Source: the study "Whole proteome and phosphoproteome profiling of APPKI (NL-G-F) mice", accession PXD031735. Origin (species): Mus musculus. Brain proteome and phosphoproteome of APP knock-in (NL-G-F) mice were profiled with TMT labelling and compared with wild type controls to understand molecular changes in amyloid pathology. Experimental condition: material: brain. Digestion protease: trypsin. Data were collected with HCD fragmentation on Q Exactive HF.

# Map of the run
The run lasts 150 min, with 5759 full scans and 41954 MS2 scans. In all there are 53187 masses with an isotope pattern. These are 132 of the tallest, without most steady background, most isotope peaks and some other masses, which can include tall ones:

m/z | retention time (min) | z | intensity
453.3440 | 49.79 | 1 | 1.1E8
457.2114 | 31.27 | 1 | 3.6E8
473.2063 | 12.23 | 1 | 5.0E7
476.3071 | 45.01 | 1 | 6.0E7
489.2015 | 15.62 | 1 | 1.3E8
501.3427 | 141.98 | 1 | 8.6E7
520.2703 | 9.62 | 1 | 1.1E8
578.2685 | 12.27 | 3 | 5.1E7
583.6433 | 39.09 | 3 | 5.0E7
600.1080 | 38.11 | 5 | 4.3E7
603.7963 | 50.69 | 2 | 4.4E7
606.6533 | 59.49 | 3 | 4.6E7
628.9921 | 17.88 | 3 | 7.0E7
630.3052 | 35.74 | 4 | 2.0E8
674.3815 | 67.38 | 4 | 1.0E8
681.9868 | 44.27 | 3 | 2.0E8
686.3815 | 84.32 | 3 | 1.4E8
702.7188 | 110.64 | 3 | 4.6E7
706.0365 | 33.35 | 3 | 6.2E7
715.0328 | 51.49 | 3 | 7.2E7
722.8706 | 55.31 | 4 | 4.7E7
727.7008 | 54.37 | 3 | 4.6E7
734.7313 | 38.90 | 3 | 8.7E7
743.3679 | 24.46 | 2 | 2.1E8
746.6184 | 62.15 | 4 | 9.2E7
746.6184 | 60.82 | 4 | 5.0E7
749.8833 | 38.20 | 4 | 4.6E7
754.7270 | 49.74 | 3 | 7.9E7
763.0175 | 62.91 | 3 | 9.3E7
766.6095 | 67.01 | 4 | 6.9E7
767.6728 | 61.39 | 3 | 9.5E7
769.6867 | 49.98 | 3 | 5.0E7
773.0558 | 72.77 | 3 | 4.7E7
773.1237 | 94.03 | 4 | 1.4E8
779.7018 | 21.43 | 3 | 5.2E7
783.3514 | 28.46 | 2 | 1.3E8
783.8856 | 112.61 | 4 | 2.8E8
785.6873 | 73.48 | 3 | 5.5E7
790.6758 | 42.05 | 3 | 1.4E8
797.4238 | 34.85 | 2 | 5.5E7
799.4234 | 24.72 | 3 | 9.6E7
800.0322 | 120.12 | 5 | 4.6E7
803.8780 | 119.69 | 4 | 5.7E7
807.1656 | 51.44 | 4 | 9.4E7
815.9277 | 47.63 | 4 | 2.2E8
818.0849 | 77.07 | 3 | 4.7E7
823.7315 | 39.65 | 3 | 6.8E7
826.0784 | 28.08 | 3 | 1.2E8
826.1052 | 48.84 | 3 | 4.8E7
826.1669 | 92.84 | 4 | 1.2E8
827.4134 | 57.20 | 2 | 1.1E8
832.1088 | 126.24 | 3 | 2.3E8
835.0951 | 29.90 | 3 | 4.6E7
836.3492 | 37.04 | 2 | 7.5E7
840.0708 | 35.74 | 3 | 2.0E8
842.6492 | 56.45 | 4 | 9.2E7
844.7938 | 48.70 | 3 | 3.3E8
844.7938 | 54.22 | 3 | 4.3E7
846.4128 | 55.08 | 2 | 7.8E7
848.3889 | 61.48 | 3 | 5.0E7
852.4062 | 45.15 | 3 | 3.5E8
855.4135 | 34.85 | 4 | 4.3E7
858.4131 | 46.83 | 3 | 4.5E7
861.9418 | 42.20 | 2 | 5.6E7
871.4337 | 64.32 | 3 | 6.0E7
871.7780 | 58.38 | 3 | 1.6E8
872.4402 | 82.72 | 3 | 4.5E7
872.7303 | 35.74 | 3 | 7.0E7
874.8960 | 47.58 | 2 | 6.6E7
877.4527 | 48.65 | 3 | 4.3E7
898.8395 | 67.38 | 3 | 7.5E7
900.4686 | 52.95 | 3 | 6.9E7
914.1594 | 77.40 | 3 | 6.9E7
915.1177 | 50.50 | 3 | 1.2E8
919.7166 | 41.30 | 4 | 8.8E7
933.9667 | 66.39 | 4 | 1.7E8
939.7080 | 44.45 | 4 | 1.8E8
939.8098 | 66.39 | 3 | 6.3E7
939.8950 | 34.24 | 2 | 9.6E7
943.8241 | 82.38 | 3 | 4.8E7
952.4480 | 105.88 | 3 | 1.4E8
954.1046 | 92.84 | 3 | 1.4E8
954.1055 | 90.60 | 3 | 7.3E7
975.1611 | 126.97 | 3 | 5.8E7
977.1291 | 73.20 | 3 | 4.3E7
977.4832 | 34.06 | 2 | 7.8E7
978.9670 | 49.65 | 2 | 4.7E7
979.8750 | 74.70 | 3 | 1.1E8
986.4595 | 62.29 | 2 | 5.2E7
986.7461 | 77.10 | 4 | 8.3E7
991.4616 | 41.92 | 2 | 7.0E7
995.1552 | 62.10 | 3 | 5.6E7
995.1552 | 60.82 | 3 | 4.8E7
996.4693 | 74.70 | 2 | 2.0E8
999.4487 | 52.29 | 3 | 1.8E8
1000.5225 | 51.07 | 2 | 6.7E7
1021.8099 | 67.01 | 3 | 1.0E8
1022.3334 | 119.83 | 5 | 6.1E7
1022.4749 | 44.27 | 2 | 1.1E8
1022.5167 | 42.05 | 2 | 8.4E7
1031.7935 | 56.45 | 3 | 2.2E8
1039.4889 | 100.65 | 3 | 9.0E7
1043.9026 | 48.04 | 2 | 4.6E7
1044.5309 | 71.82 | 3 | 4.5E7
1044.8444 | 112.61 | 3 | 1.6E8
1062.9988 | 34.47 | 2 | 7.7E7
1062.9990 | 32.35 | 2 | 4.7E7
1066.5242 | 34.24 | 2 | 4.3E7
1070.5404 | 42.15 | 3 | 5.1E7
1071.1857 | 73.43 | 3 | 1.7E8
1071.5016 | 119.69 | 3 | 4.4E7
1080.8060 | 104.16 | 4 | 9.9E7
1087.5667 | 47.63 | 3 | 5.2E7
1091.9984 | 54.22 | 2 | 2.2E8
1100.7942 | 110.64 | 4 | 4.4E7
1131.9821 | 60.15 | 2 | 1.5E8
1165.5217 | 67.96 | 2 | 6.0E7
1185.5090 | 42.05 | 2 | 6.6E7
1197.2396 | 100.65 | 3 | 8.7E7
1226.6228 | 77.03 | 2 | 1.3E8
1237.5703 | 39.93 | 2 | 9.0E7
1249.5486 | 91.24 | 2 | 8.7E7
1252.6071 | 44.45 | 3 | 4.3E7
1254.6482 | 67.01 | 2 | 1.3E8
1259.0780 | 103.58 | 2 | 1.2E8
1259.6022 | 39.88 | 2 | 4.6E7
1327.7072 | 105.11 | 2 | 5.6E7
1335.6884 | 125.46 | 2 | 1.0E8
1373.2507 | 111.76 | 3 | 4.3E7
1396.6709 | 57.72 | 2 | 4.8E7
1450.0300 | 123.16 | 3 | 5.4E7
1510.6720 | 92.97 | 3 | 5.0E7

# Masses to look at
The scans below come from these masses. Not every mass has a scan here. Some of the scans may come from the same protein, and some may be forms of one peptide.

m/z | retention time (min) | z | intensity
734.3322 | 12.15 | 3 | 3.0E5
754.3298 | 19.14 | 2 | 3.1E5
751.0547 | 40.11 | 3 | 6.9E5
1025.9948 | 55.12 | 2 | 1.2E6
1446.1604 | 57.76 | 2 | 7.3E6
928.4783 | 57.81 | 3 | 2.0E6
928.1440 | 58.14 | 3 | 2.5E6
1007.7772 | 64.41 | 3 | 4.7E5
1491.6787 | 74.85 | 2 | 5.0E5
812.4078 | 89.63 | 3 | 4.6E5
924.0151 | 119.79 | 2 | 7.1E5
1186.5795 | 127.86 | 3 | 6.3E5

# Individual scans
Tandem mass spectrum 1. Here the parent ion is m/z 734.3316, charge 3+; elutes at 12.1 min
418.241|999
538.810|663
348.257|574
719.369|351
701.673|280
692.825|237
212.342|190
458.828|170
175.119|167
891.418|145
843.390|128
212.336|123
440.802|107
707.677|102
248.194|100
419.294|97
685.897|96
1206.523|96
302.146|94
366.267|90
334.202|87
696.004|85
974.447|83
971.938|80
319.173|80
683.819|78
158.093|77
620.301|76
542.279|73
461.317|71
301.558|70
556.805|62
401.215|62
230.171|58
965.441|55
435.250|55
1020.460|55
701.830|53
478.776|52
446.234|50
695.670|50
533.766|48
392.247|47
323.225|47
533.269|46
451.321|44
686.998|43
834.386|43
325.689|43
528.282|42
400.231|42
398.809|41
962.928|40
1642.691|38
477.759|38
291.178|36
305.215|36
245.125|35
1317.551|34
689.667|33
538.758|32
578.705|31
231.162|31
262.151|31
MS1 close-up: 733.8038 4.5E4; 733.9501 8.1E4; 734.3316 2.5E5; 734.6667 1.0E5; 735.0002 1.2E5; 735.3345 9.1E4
Peak assignments:
175.119  y1
262.151  y2
319.173  y3
418.241  y4
533.269  y5
620.301  y6
719.369  y7
891.418  y9
1020.460  y10
1206.523  y12
461.317  b1
231.162  b1 2+
158.093  y1-NH3
245.125  y2-NH3
302.146  y3-NH3
400.231  y4-H2O
401.215  y4-NH3
1317.551  y13-H2O
1642.691  y16-H3PO4
291.178  b2-NH3 2+
334.202  b3-H3PO4 2+
477.759  b6-H3PO4 2+
542.279  b7-H3PO4 2+
692.825  b10-H3PO4 2+
843.390  b13-H3PO4 2+
701.673  parent-H3PO4 3+
305.215  tag ion
Potential peptides:
1. [TMTpro]-RHS[Phospho]TEGEEGDVSDVGSR, probability 95%
Protein: F-box only protein 41 (Fbxo41, Q6NS60)

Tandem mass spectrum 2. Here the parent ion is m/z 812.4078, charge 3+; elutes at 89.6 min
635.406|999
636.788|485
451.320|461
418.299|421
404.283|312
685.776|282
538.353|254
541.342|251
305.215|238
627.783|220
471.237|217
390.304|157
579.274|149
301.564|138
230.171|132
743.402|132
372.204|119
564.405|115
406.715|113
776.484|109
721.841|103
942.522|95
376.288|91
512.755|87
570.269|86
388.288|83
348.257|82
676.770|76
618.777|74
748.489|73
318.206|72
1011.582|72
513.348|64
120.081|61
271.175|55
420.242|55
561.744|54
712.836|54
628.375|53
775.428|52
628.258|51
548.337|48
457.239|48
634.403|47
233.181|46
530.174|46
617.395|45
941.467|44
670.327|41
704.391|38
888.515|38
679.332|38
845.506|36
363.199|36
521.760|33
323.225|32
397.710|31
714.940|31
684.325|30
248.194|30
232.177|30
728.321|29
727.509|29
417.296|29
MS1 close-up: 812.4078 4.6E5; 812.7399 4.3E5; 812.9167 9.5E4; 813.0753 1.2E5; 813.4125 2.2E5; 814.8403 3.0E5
Peak assignments:
451.320  y1
538.353  y2
635.406  y3
318.206  y3 2+
748.489  y4
404.283  b1
541.342  b2
271.175  b2 2+
628.375  b3
743.402  b4
372.204  b4 2+
628.258  b8 2+
685.776  b9 2+
617.395  y3-H2O
363.199  b4-H2O 2+
406.715  b5-H3PO4 2+
941.467  b6-H3PO4
471.237  b6-H3PO4 2+
521.760  b7-H3PO4 2+
561.744  b7-H2O 2+
579.274  b8-H3PO4 2+
636.788  b9-H3PO4 2+
676.770  b9-H2O 2+
721.841  b11-H3PO4 2+
376.288  a1
513.348  a2
120.081  imm(F)
305.215  tag ion
Potential peptides:
1. [TMTpro]-VHSDS[Phospho]ETDDIGFIPSK[TMTpro], probability 99%
Protein: Disks large homolog 4 (Dlg4, Q62108)

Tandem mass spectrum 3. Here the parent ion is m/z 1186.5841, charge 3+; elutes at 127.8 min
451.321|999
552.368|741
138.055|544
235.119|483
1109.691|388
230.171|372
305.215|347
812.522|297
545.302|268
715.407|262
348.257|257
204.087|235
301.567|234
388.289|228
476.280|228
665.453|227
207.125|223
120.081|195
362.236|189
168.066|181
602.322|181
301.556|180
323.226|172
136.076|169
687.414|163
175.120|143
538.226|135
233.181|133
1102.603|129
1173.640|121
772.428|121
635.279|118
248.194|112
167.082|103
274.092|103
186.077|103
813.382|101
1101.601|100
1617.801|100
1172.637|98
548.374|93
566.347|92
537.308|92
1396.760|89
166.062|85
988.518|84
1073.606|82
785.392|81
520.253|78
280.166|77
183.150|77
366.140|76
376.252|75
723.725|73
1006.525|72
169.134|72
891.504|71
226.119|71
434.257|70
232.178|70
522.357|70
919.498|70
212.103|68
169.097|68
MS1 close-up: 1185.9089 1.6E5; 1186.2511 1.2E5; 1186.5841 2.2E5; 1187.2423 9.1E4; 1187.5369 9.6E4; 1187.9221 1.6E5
Peak assignments:
451.321  y1
552.368  y2
665.453  y3
812.522  y4
1109.691  y7
1396.760  y10
362.236  b1
476.280  b2
813.382  b5
545.302  b3-H3PO4
602.322  b4-H3PO4
715.407  b5-H3PO4
772.428  b6-H3PO4
919.498  b7-H3PO4
1006.525  b8-H3PO4
785.392  a5
520.253  int(PHIGD)
635.279  int(PHIGDD)
120.081  imm(F)
305.215  tag ion
Potential peptides:
1. [TMTpro]-GNS[Phospho]GLGFSIAGGT[Phospho]DNPHIGDDPSIFITK[TMTpro] selected as M+2, probability 80%
2. [TMTpro]-GNS[Phospho]GLGFS[Phospho]IAGGTDNPHIGDDPSIFITK[TMTpro] selected as M+2, probability 20%
Protein: Disks large homolog 4 (Dlg4, Q62108)

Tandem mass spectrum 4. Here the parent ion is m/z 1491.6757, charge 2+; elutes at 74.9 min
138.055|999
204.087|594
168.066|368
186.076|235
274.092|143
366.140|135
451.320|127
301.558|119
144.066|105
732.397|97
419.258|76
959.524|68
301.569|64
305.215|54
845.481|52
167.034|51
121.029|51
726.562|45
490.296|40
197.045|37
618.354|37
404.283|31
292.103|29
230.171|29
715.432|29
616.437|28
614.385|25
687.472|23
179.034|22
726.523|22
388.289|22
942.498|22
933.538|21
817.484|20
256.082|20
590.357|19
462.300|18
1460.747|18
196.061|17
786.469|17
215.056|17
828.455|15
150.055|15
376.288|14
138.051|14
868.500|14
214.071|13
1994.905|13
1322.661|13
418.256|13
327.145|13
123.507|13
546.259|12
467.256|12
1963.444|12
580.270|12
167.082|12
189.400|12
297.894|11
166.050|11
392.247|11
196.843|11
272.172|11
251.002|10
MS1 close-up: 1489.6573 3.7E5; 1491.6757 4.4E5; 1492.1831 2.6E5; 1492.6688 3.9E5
Peak assignments:
451.320  y1
614.385  y2
715.432  y3
786.469  y4
933.538  y5
419.258  b1
490.296  b2
618.354  b3
732.397  b4
845.481  b5
959.524  b6
828.455  b5-NH3
942.498  b6-NH3
462.300  a2
590.357  a3
817.484  a5
305.215  tag ion
Potential peptides:
1. [TMTpro]-NAQNINPS[Phospho]SSQNS[Phospho]QNFATYK[TMTpro] selected as M+1, probability 15%
2. [TMTpro]-NAQNINPS[Phospho]S[Phospho]SQNSQN[Deamidated]FATYK[TMTpro], probability 15%
3. [TMTpro]-NAQNINPSS[Phospho]SQNS[Phospho]QNFATYK[TMTpro] selected as M+1, probability 15%
4. [TMTpro]-NAQNINPS[Phospho]S[Phospho]SQN[Deamidated]SQNFATYK[TMTpro], probability 10%
Protein: Glutamate receptor 2 (Gria2, P23819), if the peptide is right

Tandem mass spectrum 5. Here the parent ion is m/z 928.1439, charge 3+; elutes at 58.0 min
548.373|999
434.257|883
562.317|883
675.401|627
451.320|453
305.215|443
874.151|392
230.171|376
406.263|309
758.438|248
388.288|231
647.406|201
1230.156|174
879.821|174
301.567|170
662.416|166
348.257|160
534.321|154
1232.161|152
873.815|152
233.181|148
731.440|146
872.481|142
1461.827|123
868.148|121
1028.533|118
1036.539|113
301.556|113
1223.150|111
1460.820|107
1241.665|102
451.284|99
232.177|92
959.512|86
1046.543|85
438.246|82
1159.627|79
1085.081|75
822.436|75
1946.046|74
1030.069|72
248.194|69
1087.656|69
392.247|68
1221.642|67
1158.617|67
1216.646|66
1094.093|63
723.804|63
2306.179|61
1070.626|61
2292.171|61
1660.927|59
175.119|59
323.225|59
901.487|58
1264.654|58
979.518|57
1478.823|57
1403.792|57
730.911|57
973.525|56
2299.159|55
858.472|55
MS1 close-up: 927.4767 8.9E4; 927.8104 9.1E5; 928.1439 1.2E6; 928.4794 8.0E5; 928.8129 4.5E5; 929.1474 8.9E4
Peak assignments:
451.320  y1
548.373  y2
662.416  y3
434.257  b1
562.317  b2
675.401  b3
822.436  b4
731.440  y4-H3PO4
1087.656  y7-H3PO4
1403.792  y11-H3PO4
1460.820  y12-H3PO4
730.911  y12-H3PO4 2+
1660.927  y14-H3PO4
758.438  b4-CH4SO
872.481  b5-CH4SO
959.512  b6-CH4SO
1046.543  b7-CH4SO
1159.627  b8-CH4SO
1216.646  b9-CH4SO
406.263  a1
534.321  a2
647.406  a3
305.215  tag ion
1461.827  y12-H3PO4 isotope
Potential peptides:
1. [TMTpro]-EQLM[Oxidation]NSSLGSGTASLRS[Phospho]NPK[TMTpro] selected as M+1, probability 85%
2. [TMTpro]-EQLM[Oxidation]NSSLGSGTAS[Phospho]LRSNPK[TMTpro] selected as M+1, probability 5%
Protein: Disks large homolog 4 (Dlg4, Q62108)

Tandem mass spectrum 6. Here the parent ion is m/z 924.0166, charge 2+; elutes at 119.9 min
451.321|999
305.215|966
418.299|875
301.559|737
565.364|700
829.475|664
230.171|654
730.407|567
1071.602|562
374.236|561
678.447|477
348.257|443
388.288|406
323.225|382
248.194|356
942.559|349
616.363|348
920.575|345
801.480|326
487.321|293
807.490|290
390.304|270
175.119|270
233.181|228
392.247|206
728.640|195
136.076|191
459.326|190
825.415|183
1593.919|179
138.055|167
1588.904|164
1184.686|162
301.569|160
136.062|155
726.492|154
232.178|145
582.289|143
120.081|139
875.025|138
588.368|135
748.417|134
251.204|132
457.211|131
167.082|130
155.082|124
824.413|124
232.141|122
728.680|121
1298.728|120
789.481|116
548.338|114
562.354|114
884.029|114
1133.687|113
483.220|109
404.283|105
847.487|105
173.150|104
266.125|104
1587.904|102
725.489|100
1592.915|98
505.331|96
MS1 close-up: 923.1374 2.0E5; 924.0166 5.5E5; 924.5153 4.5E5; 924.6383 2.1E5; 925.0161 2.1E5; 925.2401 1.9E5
Peak assignments:
451.321  y1
565.364  y2
678.447  y3
807.490  y4
920.575  y5
1133.687  y7
548.338  y2-NH3
789.481  y4-H2O
487.321  b2-H3PO4
616.363  b3-H3PO4
730.407  b4-H3PO4
829.475  b5-H3PO4
942.559  b6-H3PO4
1071.602  b7-H3PO4
1184.686  b8-H3PO4
1298.728  b9-H3PO4
875.025  parent-H3PO4 2+
305.215  tag ion
Potential peptides:
1. [TMTpro]-S[Phospho]LENVLEINK[TMTpro], probability 99%
Protein: Disks large homolog 4 (Dlg4, Q62108)

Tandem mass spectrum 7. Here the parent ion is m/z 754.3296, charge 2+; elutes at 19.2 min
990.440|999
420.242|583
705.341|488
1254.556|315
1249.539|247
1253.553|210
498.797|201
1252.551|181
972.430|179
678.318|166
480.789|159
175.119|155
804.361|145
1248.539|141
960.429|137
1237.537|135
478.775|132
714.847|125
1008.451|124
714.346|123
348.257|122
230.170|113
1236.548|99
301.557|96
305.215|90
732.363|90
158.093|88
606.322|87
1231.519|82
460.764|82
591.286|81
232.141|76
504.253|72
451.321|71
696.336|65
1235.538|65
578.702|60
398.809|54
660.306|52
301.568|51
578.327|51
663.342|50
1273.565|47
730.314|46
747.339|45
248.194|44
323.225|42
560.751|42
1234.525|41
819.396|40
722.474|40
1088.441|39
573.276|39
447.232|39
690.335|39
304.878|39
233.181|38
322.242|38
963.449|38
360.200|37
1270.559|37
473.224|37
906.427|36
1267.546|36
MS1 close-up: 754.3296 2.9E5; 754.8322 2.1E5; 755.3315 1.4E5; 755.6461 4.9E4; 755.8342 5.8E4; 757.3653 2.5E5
Peak assignments:
175.119  y1
232.141  y2
360.200  y3
447.232  y4
504.253  y5
591.286  y6
678.318  y7
420.242  b1
606.322  b2
663.342  b3
158.093  y1-NH3
573.276  y6-H2O
660.306  y7-H2O
747.339  y8-H3PO4
804.361  y9-H3PO4
990.440  y10-H3PO4
732.363  b4-H3PO4
819.396  b5-H3PO4
906.427  b6-H3PO4
963.449  b7-H3PO4
578.327  a2
705.341  parent-H3PO4 2+
305.215  tag ion
Potential peptides:
1. [TMTpro]-DWGS[Phospho]SSGSQGR, probability 90%
2. [TMTpro]-DWGSS[Phospho]SGSQGR, probability 10%
Protein: Disks large homolog 4 (Dlg4, Q62108)

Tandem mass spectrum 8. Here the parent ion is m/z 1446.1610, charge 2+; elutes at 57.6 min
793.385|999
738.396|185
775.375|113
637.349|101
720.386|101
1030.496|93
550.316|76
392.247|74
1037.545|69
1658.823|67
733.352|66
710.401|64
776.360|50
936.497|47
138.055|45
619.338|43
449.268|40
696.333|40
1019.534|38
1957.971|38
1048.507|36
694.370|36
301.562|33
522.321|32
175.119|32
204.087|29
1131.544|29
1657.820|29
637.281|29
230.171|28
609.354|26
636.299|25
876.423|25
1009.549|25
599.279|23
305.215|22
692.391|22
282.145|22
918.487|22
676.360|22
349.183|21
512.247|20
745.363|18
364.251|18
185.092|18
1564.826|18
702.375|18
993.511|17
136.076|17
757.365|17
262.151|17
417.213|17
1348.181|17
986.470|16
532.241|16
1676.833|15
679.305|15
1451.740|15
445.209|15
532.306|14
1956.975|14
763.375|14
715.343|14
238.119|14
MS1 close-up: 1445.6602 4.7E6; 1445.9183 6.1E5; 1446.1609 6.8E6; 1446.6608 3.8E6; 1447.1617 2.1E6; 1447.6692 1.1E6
Peak assignments:
175.119  y1
619.338  y6
676.360  y7
449.268  b2
1030.496  b7
305.215  tag ion
Potential peptides:
1. [TMTpro]-GSGFT[Phospho]VPGGTEELPEEEGGGGSSGRR selected as M+1, probability 25%
2. [TMTpro]-GSGFTVPGGT[Phospho]EELPEEEGGGGSSGRR selected as M+1, probability 10%
3. [TMTpro]-GSGFTVPGGTEELPEEEGGGGSS[Phospho]GRR selected as M+1, probability 10%
4. [TMTpro]-GSGFTVPGGTEELPEEEGGGGS[Phospho]SGRR selected as M+1, probability 10%
Protein: Mediator of RNA polymerase II transcription subunit 12 (Med12, A2AGH6), if the peptide is right

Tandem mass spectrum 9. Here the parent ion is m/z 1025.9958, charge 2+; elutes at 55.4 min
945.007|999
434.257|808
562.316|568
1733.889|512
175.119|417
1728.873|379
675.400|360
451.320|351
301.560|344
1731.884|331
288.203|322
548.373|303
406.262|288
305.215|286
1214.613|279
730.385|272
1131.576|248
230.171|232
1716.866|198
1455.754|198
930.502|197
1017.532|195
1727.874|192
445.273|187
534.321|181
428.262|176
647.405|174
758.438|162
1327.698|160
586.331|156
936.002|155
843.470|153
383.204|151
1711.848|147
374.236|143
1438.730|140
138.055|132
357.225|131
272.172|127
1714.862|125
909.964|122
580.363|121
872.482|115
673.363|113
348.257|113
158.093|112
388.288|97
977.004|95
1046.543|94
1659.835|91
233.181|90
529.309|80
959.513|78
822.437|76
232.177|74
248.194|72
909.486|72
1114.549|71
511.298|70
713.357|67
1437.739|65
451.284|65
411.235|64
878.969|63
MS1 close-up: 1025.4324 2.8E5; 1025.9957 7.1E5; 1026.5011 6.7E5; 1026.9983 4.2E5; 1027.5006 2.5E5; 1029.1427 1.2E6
Peak assignments:
175.119  y1
288.203  y2
434.257  b1
562.316  b2
675.400  b3
822.437  b4
158.093  y1-NH3
357.225  y3-H3PO4
428.262  y4-H3PO4
529.309  y5-H3PO4
586.331  y6-H3PO4
673.363  y7-H3PO4
730.385  y8-H3PO4
843.470  y9-H3PO4
930.502  y10-H3PO4
1017.532  y11-H3PO4
1131.576  y12-H3PO4
758.438  b4-CH4SO
872.482  b5-CH4SO
959.513  b6-CH4SO
1046.543  b7-CH4SO
406.262  a1
534.321  a2
647.405  a3
977.004  parent-H3PO4 2+
305.215  tag ion
Potential peptides:
1. [TMTpro]-EQLM[Oxidation]NSSLGSGTAS[Phospho]LR, probability 99%
Protein: Disks large homolog 4 (Dlg4, Q62108)

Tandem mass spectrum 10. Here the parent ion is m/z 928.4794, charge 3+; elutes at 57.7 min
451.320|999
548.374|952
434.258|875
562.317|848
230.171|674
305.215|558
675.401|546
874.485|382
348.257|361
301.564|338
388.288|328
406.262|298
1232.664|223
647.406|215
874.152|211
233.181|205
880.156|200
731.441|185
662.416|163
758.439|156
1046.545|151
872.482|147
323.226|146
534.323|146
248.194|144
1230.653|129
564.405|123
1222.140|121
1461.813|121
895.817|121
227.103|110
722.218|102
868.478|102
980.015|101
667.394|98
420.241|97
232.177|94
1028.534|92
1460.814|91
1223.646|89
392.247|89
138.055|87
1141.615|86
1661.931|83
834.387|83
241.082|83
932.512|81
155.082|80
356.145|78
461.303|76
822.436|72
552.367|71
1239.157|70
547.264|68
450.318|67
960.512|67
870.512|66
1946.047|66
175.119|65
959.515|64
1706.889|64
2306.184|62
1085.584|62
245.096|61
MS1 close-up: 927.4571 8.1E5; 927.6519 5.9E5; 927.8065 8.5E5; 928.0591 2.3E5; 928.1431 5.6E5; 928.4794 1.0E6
Peak assignments:
451.320  y1
548.374  y2
662.416  y3
434.258  b1
562.317  b2
675.401  b3
822.436  b4
731.441  y4-H3PO4
1460.814  y12-H3PO4
874.485  y15-H3PO4 2+
758.439  b4-CH4SO
872.482  b5-CH4SO
959.515  b6-CH4SO
1046.545  b7-CH4SO
406.262  a1
534.323  a2
647.406  a3
305.215  tag ion
960.512  b6-CH4SO isotope
1461.813  y12-H3PO4 isotope
Potential peptides:
1. [TMTpro]-EQLM[Oxidation]NSSLGSGTASLRS[Phospho]NPK[TMTpro] selected as M+2, probability 70%
2. [TMTpro]-EQLM[Oxidation]NS[Phospho]SLGSGTASLRSNPK[TMTpro] selected as M+2, probability 5%
3. [TMTpro]-EQLM[Oxidation]NSSLGSGTAS[Phospho]LRSNPK[TMTpro] selected as M+2, probability 5%
4. [TMTpro]-EQLM[Oxidation]NSS[Phospho]LGSGTASLRSNPK[TMTpro] selected as M+2, probability 5%
Protein: Disks large homolog 4 (Dlg4, Q62108)

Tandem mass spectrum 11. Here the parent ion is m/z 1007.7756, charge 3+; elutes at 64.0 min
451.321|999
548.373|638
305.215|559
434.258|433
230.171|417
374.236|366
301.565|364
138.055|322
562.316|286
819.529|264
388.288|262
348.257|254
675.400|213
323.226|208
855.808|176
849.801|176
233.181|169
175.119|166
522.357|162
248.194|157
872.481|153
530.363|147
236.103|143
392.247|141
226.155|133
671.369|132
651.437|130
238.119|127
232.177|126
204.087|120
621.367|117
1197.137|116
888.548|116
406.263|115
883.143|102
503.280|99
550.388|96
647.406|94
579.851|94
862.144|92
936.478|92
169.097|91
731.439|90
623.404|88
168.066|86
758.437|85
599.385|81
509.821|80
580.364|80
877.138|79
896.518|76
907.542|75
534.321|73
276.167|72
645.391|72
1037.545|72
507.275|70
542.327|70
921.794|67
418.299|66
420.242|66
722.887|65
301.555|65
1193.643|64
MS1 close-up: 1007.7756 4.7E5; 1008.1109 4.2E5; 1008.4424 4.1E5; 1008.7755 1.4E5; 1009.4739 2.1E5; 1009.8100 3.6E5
Peak assignments:
451.321  y1
548.373  y2
434.258  b1
562.316  b2
675.400  b3
936.478  b5
530.363  y2-H2O
645.391  y3-NH3
731.439  y4-H3PO4
579.851  y8-H3PO4 2+
758.437  b4-CH4SO
872.481  b5-CH4SO
406.263  a1
534.321  a2
647.406  a3
305.215  tag ion
Potential peptides:
1. [TMTpro]-EQLM[Oxidation]NS[Phospho]S[Phospho]LGSGT[Phospho]ASLRS[Phospho]NPK[TMTpro], probability 15%
2. [TMTpro]-EQLM[Oxidation]NS[Phospho]S[Phospho]LGSGT[Phospho]AS[Phospho]LRSNPK[TMTpro], probability 10%
3. [TMTpro]-EQLM[Oxidation]NS[Phospho]S[Phospho]LGS[Phospho]GTAS[Phospho]LRSNPK[TMTpro], probability 10%
4. [TMTpro]-EQLM[Oxidation]NS[Phospho]S[Phospho]LGS[Phospho]GTASLRS[Phospho]NPK[TMTpro], probability 10%
Protein: Disks large homolog 4 (Dlg4, Q62108), if the peptide is right

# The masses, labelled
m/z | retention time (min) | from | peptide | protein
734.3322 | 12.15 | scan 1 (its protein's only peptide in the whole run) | [TMTpro]-RHS[Phospho]TEGEEGDVSDVGSR | Fbxo41 (rests on one peptide)
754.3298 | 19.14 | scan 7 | [TMTpro]-DWGS[Phospho]SSGSQGR (site uncertain) | Dlg4
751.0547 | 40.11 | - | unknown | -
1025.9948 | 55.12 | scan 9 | [TMTpro]-EQLM[Oxidation]NSSLGSGTAS[Phospho]LR | Dlg4
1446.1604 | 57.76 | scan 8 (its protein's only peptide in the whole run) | [TMTpro]-GSGFT[Phospho]VPGGTEELPEEEGGGGSSGRR selected as M+1 (only a guess) | Med12, if the peptide is right (rests on one peptide)
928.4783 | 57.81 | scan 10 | [TMTpro]-EQLM[Oxidation]NSSLGSGTASLRS[Phospho]NPK[TMTpro] selected as M+2 (site uncertain) | Dlg4
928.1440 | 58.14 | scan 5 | [TMTpro]-EQLM[Oxidation]NSSLGSGTASLRS[Phospho]NPK[TMTpro] selected as M+1 (site uncertain) | Dlg4
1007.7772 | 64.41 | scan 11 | [TMTpro]-EQLM[Oxidation]NS[Phospho]S[Phospho]LGSGT[Phospho]ASLRS[Phospho]NPK[TMTpro] (only a guess) | Dlg4, if the peptide is right
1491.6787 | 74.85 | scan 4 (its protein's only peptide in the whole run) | [TMTpro]-NAQNINPS[Phospho]SSQNS[Phospho]QNFATYK[TMTpro] selected as M+1 (only a guess) | Gria2, if the peptide is right (rests on one peptide)
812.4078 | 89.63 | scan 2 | [TMTpro]-VHSDS[Phospho]ETDDIGFIPSK[TMTpro] | Dlg4
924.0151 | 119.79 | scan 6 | [TMTpro]-S[Phospho]LENVLEINK[TMTpro] | Dlg4
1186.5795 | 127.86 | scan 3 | [TMTpro]-GNS[Phospho]GLGFSIAGGT[Phospho]DNPHIGDDPSIFITK[TMTpro] selected as M+2 (site uncertain) | Dlg4

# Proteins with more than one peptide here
- Scans 2, 3, 5, 6, 7, 9 and 10: 6 peptides of Disks large homolog 4 (Dlg4, Q62108). These scans cover residues 71-98, 409-428, 476-491, 506-516 and 654-663 of its 724 residues. Scan 11 may belong here too.